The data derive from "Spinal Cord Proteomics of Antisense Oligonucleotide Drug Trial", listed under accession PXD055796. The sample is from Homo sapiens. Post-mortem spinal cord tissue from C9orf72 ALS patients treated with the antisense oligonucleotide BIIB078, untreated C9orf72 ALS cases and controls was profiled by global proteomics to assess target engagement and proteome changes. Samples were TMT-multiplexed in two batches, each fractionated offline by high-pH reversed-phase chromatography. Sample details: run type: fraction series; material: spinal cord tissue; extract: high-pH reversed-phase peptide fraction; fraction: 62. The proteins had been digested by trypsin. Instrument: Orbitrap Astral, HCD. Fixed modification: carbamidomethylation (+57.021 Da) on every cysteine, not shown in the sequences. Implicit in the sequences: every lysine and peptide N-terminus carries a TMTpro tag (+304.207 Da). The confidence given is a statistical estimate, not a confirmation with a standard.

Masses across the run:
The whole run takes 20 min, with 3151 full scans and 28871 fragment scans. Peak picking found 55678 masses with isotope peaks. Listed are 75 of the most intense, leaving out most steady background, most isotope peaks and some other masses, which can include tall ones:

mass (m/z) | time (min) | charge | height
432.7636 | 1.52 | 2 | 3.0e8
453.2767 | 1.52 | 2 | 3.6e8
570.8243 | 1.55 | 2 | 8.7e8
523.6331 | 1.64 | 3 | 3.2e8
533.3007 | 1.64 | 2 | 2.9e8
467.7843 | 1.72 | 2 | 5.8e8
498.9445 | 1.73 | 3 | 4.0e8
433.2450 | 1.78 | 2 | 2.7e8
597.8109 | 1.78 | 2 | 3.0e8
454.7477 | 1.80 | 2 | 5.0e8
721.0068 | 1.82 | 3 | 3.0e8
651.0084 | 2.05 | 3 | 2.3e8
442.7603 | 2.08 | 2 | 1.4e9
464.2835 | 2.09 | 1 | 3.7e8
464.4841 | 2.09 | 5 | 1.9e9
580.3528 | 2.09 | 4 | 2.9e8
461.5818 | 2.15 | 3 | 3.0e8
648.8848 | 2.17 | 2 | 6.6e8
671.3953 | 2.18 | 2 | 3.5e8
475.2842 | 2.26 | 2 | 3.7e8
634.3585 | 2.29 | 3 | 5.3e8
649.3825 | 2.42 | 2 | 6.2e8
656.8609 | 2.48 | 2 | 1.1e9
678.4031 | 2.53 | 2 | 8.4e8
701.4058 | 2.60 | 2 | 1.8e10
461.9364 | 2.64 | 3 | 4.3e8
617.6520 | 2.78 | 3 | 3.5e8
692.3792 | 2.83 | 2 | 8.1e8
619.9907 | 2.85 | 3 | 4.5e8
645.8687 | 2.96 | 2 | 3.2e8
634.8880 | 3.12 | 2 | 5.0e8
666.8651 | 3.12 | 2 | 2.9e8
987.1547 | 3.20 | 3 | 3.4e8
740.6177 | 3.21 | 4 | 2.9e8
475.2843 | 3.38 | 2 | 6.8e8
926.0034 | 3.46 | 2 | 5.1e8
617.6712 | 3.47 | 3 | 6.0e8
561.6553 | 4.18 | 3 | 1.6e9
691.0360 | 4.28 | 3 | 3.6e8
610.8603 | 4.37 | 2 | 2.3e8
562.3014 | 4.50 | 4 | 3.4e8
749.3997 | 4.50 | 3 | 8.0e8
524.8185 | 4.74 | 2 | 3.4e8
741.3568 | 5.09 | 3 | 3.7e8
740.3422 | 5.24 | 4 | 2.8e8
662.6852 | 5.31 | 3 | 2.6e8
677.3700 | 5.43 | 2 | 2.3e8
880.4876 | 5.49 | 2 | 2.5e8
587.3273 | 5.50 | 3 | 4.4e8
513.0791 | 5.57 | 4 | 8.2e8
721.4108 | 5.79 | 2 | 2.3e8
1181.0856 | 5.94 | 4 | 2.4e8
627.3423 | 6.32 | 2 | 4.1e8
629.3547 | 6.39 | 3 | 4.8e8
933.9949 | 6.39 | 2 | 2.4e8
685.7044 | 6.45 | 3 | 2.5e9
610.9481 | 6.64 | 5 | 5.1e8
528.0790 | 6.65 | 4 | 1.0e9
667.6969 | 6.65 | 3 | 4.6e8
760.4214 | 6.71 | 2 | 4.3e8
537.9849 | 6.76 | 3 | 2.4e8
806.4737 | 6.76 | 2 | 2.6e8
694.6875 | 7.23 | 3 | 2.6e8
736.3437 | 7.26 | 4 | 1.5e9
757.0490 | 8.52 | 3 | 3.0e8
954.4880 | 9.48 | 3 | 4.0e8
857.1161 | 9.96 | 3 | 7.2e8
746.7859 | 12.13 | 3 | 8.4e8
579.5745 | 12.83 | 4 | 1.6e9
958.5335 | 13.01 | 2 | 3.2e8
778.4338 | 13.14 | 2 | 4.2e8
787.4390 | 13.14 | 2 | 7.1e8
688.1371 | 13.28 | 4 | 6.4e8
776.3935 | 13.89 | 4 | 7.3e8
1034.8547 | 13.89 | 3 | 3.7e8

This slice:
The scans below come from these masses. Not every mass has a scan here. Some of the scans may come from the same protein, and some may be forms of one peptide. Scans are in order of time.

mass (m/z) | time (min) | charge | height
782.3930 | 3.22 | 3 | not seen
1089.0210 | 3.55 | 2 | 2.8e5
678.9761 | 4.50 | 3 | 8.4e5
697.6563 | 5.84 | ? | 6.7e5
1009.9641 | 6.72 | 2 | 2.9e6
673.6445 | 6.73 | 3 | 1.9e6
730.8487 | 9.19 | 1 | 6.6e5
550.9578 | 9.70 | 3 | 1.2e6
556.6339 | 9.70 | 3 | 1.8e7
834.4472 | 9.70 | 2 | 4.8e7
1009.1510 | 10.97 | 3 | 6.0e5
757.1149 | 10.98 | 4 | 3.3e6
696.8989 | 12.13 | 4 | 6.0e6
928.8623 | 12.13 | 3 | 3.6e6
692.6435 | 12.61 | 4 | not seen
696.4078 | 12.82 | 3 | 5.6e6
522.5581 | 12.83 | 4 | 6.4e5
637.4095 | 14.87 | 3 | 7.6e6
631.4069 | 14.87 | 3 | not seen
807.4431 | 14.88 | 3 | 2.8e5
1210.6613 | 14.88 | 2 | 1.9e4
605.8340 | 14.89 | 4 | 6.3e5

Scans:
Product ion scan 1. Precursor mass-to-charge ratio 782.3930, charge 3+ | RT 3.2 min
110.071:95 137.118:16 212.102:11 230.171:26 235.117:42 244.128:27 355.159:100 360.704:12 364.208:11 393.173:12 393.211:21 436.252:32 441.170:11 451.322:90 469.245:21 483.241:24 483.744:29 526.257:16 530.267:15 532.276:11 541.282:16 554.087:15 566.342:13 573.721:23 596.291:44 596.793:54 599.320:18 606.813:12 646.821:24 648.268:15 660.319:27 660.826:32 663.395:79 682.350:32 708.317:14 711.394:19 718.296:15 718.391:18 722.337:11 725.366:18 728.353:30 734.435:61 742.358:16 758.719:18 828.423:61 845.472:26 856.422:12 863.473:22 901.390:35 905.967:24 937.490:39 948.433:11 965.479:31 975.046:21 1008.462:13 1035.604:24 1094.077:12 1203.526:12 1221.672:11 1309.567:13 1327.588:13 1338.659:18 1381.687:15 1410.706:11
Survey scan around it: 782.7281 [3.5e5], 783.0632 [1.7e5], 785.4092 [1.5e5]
Labelled peaks: y1 +K at 451.32, y2 +D at 566.34, y3 +P at 663.40, y4 +A at 734.44, y5 +E at 863.47, b1 +M at 436.25, b2 +Y at 599.32, b4 +TQ at 828.42, b5 +H at 965.48, b5²⁺ at 483.24, b7²⁺ +PE at 596.29, b8²⁺ +Q at 660.32, y5-H2O at 845.47, b3-H2O at 682.35, a5 at 937.49, int PEQ at 355.16, int YTQ at 393.17, int PEQYEA at 718.30, imm H at 110.07, b5²⁺+i at 483.74, b7²⁺+i at 596.79, b8²⁺+i at 660.83
Suggested sequence: MYTQHPEQYEAPDK 99%

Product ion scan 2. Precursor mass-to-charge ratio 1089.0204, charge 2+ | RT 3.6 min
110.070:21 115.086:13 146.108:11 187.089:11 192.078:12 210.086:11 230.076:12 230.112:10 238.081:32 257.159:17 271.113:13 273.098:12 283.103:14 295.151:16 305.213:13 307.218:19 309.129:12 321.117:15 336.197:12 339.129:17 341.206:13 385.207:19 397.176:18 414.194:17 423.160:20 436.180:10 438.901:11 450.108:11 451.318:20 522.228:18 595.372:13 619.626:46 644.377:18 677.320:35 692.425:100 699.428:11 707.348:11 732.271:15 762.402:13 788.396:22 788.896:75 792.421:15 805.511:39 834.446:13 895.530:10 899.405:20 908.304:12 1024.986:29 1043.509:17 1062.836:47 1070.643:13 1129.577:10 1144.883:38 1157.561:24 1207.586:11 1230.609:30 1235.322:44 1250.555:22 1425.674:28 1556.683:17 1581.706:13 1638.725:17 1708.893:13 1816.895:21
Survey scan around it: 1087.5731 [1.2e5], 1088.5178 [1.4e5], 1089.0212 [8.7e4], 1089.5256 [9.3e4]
Labelled peaks: y1 +K at 451.32, y3 +SG at 595.37, y4 +P at 692.43, y5 +L at 805.51, b3 +CPD at 677.32, y10-NH3 at 1425.67, tag ion at 305.21
Suggested sequence: CPDGSTCCELPSGK via the M+1 peak 65%

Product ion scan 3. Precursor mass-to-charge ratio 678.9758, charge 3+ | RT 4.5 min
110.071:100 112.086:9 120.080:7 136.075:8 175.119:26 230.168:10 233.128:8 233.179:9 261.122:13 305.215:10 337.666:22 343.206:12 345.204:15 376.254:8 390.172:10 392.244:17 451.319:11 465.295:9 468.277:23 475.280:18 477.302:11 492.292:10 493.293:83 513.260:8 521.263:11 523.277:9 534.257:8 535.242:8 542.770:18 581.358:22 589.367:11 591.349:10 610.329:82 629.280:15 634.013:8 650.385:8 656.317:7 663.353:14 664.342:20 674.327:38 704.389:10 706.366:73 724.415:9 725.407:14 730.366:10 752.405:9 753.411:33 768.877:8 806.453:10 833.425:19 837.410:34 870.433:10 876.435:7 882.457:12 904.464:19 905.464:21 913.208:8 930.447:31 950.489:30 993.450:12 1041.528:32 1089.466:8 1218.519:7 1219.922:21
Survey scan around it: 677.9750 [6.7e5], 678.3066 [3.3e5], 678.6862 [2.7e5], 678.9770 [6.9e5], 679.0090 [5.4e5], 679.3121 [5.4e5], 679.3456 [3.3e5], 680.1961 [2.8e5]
Labelled peaks: y1 +R at 175.12, y3 +PA at 343.21, y6 +PM(ox)S at 674.33, y6²⁺ at 337.67, y9 +GFD at 993.45, b1 +S at 392.24, b2 +T at 493.29, b4 +PY at 753.41, b5 +E at 882.46, y6-CH4SO at 610.33, y6-H2O at 656.32, y11-CH4SO at 1218.52, b2-H2O at 475.28, a2 at 465.30, imm R-NH3 at 112.09, imm F at 120.08, imm Y at 136.08, tag ion at 305.22
Suggested sequence: STPYECGFDPM(ox)SPAR 99%

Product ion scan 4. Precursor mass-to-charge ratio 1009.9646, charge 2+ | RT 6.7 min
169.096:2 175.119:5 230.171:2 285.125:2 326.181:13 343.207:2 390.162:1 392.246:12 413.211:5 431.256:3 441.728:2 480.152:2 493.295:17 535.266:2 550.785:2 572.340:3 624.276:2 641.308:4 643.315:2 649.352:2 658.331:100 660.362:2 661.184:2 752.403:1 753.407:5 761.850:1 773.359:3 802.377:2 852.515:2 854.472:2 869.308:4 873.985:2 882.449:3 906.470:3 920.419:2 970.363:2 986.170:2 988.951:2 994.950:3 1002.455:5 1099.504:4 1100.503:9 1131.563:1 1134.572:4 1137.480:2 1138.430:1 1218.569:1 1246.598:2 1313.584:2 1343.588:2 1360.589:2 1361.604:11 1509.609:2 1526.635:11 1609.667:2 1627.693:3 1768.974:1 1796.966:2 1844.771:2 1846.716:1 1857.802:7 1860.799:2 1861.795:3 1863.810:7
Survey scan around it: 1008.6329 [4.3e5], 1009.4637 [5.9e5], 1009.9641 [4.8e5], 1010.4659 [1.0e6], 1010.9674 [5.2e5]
Compared with scan 3, the neutral mass is about 15.99 Da lighter. Shared peaks include scan 3's b1, b2, b4, b5, y1 and y3. Moved by the same mass: that scan's y6 to 658.33.
Labelled peaks: y1 +R at 175.12, y3 +PA at 343.21, y6 +PMS at 658.33, y7 +D at 773.36, y8 +F at 920.42, y10 +CG at 1137.48, y13 +PYE at 1526.64, y14 +T at 1627.69, b1 +S at 392.25, b2 +T at 493.30, b4 +PY at 753.41, b5 +E at 882.45, b7 +CG at 1099.50, b9 +FD at 1361.60, y3-NH3 at 326.18, y4-NH3 at 413.21, y6-NH3 at 641.31, y13-NH3 at 1509.61, y14-H2O at 1609.67, b3-H2O at 572.34, b9-H2O at 1343.59, int PA at 169.10, int CGFD at 480.15
Suggested sequence: STPYECGFDPMSPAR 99%

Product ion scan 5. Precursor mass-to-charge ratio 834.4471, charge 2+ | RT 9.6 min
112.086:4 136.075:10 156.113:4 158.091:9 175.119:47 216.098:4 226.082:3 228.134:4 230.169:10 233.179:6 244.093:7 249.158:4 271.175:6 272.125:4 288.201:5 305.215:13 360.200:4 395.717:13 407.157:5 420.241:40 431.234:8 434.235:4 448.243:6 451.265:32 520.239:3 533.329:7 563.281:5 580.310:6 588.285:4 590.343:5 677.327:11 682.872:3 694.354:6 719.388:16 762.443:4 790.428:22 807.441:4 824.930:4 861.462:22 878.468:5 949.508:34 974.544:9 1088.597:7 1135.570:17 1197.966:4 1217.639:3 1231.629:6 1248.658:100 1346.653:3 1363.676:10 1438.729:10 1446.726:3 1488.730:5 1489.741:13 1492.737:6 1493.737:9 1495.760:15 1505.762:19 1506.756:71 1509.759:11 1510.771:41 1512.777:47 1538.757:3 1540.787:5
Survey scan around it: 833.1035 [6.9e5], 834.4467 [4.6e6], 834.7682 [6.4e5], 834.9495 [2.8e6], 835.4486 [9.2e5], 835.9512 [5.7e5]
Labelled peaks: y1 +R at 175.12, y2 +L at 288.20, y3 +Y at 451.27, y4 +E at 580.31, y5 +N at 694.35, y6 +L at 807.44, y7 +A at 878.47, y8 +A at 949.51, y10 +GE at 1135.57, y11 +L at 1248.66, b1 +D at 420.24, b2 +L at 533.33, b3 +G at 590.34, b4 +E at 719.39, b5 +A at 790.43, b6 +A at 861.46, b7 +L at 974.54, b8 +N at 1088.60, b9 +E at 1217.64, y1-NH3 at 158.09, y2-NH3 at 271.18, y3-NH3 at 434.24, y4-NH3 at 563.28, y5-NH3 at 677.33, y7-NH3²⁺ at 431.23, y11-NH3 at 1231.63, b10-NH3 at 1363.68, int NE-CO at 216.10, int NE-H2O at 226.08, int LN at 228.13, int NE at 244.09, int EAA at 272.13, int NEY at 407.16, int LNEY at 520.24, imm R-NH3 at 112.09, imm Y at 136.08, tag ion at 305.22
Suggested sequence: DLGEAALNEYLR 99%

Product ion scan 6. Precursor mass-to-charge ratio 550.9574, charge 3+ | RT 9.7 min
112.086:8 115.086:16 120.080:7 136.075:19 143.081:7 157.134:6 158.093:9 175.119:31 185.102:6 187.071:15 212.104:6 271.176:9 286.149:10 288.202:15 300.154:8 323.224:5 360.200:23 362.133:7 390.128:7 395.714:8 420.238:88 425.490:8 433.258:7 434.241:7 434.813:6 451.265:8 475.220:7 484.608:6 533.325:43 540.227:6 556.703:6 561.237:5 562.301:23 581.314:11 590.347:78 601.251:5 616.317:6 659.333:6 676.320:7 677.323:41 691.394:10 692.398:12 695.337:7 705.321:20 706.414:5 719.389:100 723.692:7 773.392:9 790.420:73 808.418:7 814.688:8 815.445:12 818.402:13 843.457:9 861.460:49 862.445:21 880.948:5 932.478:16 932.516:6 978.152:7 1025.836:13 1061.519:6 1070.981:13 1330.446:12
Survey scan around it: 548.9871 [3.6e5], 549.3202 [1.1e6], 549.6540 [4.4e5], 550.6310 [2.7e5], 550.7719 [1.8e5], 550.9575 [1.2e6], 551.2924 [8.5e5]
Compared with scan 5, this peptide measures about 17.03 Da lighter. The peaks in common include that scan's b2, b3, b4, b5, b6, y1, y2 and y3. Moved by the same mass: that scan's y5 to 677.32, y8 to 932.48.
Labelled peaks: y1 +R at 175.12, y2 +L at 288.20, y3 +Y at 451.27, y5 +N(-nh3)E at 677.32, y6²⁺ +L at 395.71, y8 +AA at 932.48, y9 +E at 1061.52, y11²⁺ +LG at 616.32, b1 +D at 420.24, b2 +L at 533.33, b3 +G at 590.35, b4 +E at 719.39, b5 +A at 790.42, b6 +A at 861.46, y1-NH3 at 158.09, y2-NH3 at 271.18, y3-H2O at 433.26, y3-NH3 at 434.24, y4-H2O at 562.30, y6-NH3 at 773.39, b6-H2O at 843.46, a4 at 691.39, int AA-CO at 115.09, int AA at 143.08, int GE at 187.07, int LGE at 300.15, int N(-nh3)EY at 390.13, imm R-NH3 at 112.09, imm Y at 136.08
Suggested sequence: DLGEAALN(-nh3)EYLR 75%

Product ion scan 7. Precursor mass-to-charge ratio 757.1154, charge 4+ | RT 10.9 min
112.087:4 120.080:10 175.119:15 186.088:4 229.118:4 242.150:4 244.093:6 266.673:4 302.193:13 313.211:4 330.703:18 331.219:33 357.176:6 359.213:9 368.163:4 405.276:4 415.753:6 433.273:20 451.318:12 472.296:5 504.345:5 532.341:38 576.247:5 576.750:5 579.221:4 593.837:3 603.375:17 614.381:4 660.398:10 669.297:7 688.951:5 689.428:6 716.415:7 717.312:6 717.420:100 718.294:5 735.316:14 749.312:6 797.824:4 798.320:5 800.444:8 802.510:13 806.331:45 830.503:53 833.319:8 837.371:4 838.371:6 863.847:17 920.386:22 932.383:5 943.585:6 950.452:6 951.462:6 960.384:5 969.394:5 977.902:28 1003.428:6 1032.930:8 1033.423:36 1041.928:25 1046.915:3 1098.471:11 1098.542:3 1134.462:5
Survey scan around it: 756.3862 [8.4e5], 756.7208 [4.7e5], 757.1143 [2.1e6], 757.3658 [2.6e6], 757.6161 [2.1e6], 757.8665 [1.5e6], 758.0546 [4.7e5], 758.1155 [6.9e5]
Labelled peaks: y1 +R at 175.12, y2 +R at 331.22, y5 +CED at 735.32, y5²⁺ at 368.16, y9²⁺ at 576.25, y11²⁺ +SV at 669.30, y12²⁺ +C at 749.31, y13²⁺ +N at 806.33, y14²⁺ +D at 863.85, y15²⁺ +L at 920.39, y16²⁺ +D at 977.90, y17²⁺ +Q at 1041.93, y18²⁺ +I at 1098.47, b2 +GA at 433.27, b3 +V at 532.34, b4 +A at 603.38, b5 +G at 660.40, b6 +G at 717.42, b7 +L at 830.50, b8 +I at 943.59, y2-H2O at 313.21, y5-H2O at 717.31, y5-NH3 at 718.29, y6-NH3 at 833.32, y7-NH3 at 932.38, y8-NH3 at 1003.43, y9-NH3 at 1134.46, y13-NH3²⁺ at 797.82, y16-NH3²⁺ at 969.39, y17-H2O²⁺ at 1032.93, y17-NH3²⁺ at 1033.42, a2 at 405.28, a3 at 504.35, a6 at 689.43, a7 at 802.51, int AGG at 186.09, int DL at 229.12, int IQ at 242.15, int QD at 244.09, int IQD at 357.18, imm R-NH3 at 112.09, y9²⁺+i at 576.75, y13-NH3²⁺+i at 798.32
Suggested sequence: GAVAGGLIQDLDNCSVMAVDCEDRR 99%

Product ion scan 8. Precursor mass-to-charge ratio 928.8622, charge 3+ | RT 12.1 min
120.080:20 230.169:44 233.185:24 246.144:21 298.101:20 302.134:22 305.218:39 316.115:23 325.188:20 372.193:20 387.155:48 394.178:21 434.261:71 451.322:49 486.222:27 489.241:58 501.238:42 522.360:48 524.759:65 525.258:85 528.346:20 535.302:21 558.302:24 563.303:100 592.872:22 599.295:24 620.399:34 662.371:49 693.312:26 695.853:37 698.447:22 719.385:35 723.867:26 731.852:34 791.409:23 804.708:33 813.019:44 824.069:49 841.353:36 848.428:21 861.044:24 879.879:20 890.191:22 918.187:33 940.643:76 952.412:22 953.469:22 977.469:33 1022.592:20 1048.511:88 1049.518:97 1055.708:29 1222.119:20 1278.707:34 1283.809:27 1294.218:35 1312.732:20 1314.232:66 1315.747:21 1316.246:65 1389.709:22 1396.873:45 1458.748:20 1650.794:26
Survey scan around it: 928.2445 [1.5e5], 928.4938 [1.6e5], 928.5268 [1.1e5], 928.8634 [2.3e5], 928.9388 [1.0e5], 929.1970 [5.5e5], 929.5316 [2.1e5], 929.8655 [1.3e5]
Labelled peaks: y1 +K at 451.32, y3 +GK at 940.64, y7²⁺ at 698.45, b1 +E at 434.26, b2 +E at 563.30, b3 +V at 662.37, b4 +G at 719.39, b5 +E at 848.43, b6 +E at 977.47, b7 +A at 1048.51, b10 +IVE at 1389.71, a2 at 535.30, int GEE at 316.12, tag ion at 305.22, b7+i at 1049.52
Suggested sequence: EEVGEEAIVELVENGKK 99%

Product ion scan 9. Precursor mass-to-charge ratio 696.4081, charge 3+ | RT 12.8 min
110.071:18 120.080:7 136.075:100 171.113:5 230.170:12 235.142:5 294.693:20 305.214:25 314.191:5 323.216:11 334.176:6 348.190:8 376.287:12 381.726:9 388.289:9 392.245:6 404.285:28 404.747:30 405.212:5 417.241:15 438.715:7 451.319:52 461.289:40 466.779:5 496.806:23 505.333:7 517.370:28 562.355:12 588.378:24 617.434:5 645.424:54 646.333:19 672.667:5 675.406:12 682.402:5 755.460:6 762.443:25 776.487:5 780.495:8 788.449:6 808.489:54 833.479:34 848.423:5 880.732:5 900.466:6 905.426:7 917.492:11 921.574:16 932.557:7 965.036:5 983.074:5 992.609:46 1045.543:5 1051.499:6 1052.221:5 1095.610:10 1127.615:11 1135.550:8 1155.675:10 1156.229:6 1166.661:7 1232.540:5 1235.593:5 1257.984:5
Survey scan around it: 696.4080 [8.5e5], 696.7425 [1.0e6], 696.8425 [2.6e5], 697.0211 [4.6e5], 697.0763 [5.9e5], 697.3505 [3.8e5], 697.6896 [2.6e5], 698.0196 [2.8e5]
Labelled peaks: y1 +K at 451.32, y2 +H at 588.38, y2²⁺ at 294.69, y3 +S at 675.41, y4 +S at 762.44, y4²⁺ at 381.73, y5 +A at 833.48, y5²⁺ at 417.24, y6 +V at 932.56, y6²⁺ at 466.78, y7 +Y at 1095.61, y8 +A at 1166.66, b1 +V at 404.29, b2 +I at 517.37, b3 +Q at 645.42, b4 +Y at 808.49, b5 +L at 921.57, b6 +A at 992.61, b7 +Y at 1155.68, a1 at 376.29, a3 at 617.43, a4 at 780.50, int VA at 171.11, int AYV at 334.18, int YLA at 348.19, int IQY at 405.21, imm H at 110.07, imm Y at 136.08, tag ion at 305.21
Suggested sequence: VIQYLAYVASSHK 99%

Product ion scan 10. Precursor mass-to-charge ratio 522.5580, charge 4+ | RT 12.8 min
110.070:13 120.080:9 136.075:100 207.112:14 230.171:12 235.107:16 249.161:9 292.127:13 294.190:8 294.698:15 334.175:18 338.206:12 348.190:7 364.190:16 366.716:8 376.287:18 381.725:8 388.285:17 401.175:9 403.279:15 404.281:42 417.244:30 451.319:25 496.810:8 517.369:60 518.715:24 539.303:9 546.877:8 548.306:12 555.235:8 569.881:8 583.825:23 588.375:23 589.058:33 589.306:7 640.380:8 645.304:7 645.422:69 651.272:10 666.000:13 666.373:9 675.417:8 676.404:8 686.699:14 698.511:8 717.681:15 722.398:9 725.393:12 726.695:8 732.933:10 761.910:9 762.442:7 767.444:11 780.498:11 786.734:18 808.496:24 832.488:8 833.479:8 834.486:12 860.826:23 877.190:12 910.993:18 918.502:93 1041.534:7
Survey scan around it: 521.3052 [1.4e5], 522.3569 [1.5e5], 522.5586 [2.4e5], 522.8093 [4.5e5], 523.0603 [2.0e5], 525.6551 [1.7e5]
The same neutral mass as scan 9, at another charge and at about the same time. Shared peaks include scan 9's y1, y2, y2²⁺, y3, y4, y4²⁺, y5 and y5²⁺.
Labelled peaks: y1 +K at 451.32, y2 +H at 588.38, y2²⁺ at 294.70, y3 +S at 675.42, y3²⁺ at 338.21, y4 +S at 762.44, y4²⁺ at 381.73, y5 +A at 833.48, y5²⁺ at 417.24, y7²⁺ +YV at 548.31, y8²⁺ +A at 583.83, y9²⁺ +L at 640.38, b1 +V at 404.28, b2 +I at 517.37, b3 +Q at 645.42, b4 +Y at 808.50, y7-H2O²⁺ at 539.30, a1 at 376.29, a4 at 780.50, int AY-CO at 207.11, int AY at 235.11, int QY at 292.13, int AYV at 334.18, int YLA at 348.19, imm H at 110.07, imm Y at 136.08
Suggested sequence: VIQYLAYVASSHK 99%

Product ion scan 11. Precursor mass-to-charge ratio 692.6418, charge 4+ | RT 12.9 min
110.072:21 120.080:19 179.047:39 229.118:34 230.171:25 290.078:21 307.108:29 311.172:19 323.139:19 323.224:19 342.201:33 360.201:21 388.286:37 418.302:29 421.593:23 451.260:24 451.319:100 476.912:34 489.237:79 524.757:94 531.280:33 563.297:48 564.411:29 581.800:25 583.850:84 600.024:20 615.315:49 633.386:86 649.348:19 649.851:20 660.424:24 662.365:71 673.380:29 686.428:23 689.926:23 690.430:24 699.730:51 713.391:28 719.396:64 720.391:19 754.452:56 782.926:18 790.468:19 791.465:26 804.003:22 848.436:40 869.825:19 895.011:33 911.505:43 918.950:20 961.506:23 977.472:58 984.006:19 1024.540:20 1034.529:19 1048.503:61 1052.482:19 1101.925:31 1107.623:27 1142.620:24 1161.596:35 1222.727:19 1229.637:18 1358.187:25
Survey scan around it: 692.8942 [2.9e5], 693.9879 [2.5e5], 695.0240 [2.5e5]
Relative to scan 8, this peptide measures about 17.03 Da lighter. The peaks in common include that scan's b2, b3, b4, b5, b6, b7 and y1. Moved by the same mass, divided by the ion's charge: scan 8's y7²⁺ to 689.93.
Labelled peaks: y1 +K at 451.32, y5²⁺ at 583.85, y6²⁺ +V at 633.39, y7²⁺ +L at 689.93, y8²⁺ +E at 754.45, b2 +EE at 563.30, b3 +V at 662.37, b4 +G at 719.40, b5 +E at 848.44, b6 +E at 977.47, b7 +A at 1048.50, b8 +I at 1161.60, int IVE at 342.20, y7²⁺+i at 690.43
Suggested sequence: EEVGEEAIVELVEN(-nh3)GKK 70%

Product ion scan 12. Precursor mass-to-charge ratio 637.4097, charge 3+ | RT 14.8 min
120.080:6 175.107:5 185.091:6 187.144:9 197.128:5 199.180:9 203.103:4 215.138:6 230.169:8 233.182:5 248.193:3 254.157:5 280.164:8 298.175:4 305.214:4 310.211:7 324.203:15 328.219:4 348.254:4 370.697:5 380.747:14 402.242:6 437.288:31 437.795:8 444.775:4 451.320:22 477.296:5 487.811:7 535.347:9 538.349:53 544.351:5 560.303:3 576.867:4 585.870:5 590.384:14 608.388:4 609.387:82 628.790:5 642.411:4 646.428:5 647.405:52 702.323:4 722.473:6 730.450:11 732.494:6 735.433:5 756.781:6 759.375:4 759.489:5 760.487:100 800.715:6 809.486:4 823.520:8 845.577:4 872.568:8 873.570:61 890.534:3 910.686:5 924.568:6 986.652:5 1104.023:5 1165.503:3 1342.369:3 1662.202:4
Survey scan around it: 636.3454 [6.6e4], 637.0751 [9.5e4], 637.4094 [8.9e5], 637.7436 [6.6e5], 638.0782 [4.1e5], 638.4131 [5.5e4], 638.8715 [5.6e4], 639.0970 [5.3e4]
Labelled peaks: y1 +K at 451.32, y2 +S at 538.35, y3 +A at 609.39, y4 +I at 722.47, y5 +T at 823.52, y6 +T at 924.57, b2 +AT at 477.30, b3 +I at 590.38, b4 +G at 647.41, b5 +I at 760.49, b6 +L at 873.57, b7 +I at 986.65, a1 at 348.25, a5 at 732.49, a6 at 845.58, int TT-CO at 175.11, int TT-H2O at 185.09, int TI-CO at 187.14, int TI-H2O at 197.13, int TT at 203.10, int TI at 215.14, tag ion at 305.21
Suggested sequence: ATIGILITTIASK 99%

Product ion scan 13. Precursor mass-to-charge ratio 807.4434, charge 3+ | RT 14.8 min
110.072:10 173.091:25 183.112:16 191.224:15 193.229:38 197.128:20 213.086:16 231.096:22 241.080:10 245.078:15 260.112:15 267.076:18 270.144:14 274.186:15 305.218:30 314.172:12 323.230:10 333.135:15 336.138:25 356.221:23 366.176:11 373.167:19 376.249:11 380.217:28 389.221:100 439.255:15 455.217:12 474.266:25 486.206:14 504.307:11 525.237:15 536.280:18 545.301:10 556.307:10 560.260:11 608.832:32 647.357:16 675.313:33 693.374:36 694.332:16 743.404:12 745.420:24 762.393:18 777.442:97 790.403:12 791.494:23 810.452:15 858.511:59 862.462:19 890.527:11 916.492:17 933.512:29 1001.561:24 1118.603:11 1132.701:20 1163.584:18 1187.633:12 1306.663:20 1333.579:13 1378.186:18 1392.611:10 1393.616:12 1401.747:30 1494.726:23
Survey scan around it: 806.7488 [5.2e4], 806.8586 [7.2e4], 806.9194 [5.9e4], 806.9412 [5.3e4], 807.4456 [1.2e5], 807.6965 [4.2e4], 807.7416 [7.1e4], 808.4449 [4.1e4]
Labelled peaks: y2 +VR at 274.19, y4 +EA at 474.27, y5 +A at 545.30, y7 +VT at 745.42, y8 +L at 858.51, y11 +EAE at 1187.63, y13 +LT at 1401.75, b3 +GAA at 504.31, b6 +SSV at 777.44, b7 +L at 890.53, b8-H2O at 1001.56, int AEL at 314.17, int LEL at 356.22
Suggested sequence: GAASSVLELTEAELVTAEAVR 98%

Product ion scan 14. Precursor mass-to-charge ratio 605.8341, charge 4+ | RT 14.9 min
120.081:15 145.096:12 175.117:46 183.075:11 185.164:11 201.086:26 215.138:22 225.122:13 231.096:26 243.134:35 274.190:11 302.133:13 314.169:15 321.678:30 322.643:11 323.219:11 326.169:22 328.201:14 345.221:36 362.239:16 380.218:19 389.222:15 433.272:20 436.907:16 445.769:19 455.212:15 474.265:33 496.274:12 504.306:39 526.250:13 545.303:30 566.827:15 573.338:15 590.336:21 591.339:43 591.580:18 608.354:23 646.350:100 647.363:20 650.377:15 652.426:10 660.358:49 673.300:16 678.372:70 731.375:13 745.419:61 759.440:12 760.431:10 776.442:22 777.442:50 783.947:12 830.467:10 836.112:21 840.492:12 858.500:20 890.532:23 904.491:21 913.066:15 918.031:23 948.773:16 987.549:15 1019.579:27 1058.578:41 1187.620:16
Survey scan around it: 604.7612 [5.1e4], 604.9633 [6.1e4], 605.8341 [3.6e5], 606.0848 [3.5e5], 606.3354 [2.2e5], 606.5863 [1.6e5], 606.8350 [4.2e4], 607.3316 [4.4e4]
Same neutral mass as scan 13, at another charge and at about the same time. Shared peaks include scan 13's b6, b7, y2, y4, y5, y7, y8 and y11.
Labelled peaks: y1 +R at 175.12, y2 +V at 274.19, y3 +A at 345.22, y4 +E at 474.27, y5 +A at 545.30, y6 +T at 646.35, y7 +V at 745.42, y8 +L at 858.50, y9 +E at 987.55, y10 +A at 1058.58, y11 +E at 1187.62, b1 +G at 362.24, b2 +A at 433.27, b3 +A at 504.31, b4 +S at 591.34, b5 +S at 678.37, b6 +V at 777.44, b7 +L at 890.53, b8 +E at 1019.58, y3-NH3 at 328.20, y8-H2O at 840.49, b4-H2O at 573.34, b5-H2O at 660.36, b6-H2O at 759.44, a5 at 650.38, int EA-H2O at 183.08, int EA at 201.09, int LT at 215.14, int LE-H2O at 225.12, int TE at 231.10, int LE at 243.13, int TEA at 302.13, int AEL at 314.17
Suggested sequence: GAASSVLELTEAELVTAEAVR 99%

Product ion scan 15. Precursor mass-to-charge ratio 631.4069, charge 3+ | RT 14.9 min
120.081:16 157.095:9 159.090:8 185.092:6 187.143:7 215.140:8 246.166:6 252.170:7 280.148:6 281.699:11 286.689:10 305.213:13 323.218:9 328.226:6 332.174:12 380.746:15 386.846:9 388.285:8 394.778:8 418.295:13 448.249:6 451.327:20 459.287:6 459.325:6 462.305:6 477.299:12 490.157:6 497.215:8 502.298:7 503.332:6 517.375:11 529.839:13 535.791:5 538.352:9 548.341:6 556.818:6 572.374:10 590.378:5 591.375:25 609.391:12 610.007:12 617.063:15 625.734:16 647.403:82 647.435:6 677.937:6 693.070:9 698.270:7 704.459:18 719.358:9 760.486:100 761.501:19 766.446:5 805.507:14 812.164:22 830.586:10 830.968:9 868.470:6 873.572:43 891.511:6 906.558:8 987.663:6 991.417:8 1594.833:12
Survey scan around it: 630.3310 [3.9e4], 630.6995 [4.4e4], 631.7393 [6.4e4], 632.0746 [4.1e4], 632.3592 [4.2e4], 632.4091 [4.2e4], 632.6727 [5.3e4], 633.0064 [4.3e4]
Labelled peaks: none made
Suggested sequence: no reliable match

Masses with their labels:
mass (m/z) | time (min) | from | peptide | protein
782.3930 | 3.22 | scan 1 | MYTQHPEQYEAPDK | TNPO2
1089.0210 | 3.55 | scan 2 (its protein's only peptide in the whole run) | CPDGSTCCELPSGK via the M+1 peak (uncertain) | GRN, if the peptide is right (rests on one peptide)
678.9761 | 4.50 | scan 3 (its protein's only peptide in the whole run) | STPYECGFDPM(ox)SPAR | MT-ND3 (rests on one peptide)
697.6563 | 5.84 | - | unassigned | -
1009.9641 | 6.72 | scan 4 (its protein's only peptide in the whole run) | STPYECGFDPMSPAR | MT-ND3 (rests on one peptide)
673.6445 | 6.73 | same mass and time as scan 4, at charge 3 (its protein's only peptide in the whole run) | STPYECGFDPMSPAR | MT-ND3 (rests on one peptide)
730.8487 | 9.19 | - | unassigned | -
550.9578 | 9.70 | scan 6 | DLGEAALN(-nh3)EYLR (uncertain) | ALDH1L1, if the peptide is right
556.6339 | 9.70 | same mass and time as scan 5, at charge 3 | DLGEAALNEYLR | ALDH1L1
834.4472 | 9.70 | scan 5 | DLGEAALNEYLR | ALDH1L1
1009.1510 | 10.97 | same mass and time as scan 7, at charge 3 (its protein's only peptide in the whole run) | GAVAGGLIQDLDNCSVMAVDCEDRR | APPL2 (rests on one peptide)
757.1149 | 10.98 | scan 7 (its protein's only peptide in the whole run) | GAVAGGLIQDLDNCSVMAVDCEDRR | APPL2 (rests on one peptide)
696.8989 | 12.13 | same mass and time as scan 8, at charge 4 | EEVGEEAIVELVENGKK | MYH9
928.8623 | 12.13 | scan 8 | EEVGEEAIVELVENGKK | MYH9
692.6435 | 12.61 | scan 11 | EEVGEEAIVELVEN(-nh3)GKK (uncertain) | MYH9, if the peptide is right
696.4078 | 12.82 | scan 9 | VIQYLAYVASSHK | MYH9
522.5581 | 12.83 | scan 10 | VIQYLAYVASSHK | MYH9
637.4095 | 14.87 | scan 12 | ATIGILITTIASK | TNPO2
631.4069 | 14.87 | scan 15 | unassigned | -
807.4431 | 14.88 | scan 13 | GAASSVLELTEAELVTAEAVR | ALDH1L1
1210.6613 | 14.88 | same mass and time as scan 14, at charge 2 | GAASSVLELTEAELVTAEAVR | ALDH1L1
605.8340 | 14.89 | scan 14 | GAASSVLELTEAELVTAEAVR | ALDH1L1

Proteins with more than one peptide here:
- Scans 1 and 12: 2 peptides of Transportin-2 (TNPO2, O14787). These scans cover residues 106-118 and 622-635 of its 897 residues.
- Scans 5, 13 and 14: 2 peptides of Cytosolic 10-formyltetrahydrofolate dehydrogenase (ALDH1L1, O75891). These scans cover residues 308-328 and 883-894 of its 902 residues. Scan 6 may belong here too.
- Scans 8, 9 and 10: 2 peptides of Myosin-9 (MYH9, P35579). These scans cover residues 48-64 and 187-199 of its 1960 residues. Scan 11 may belong here too.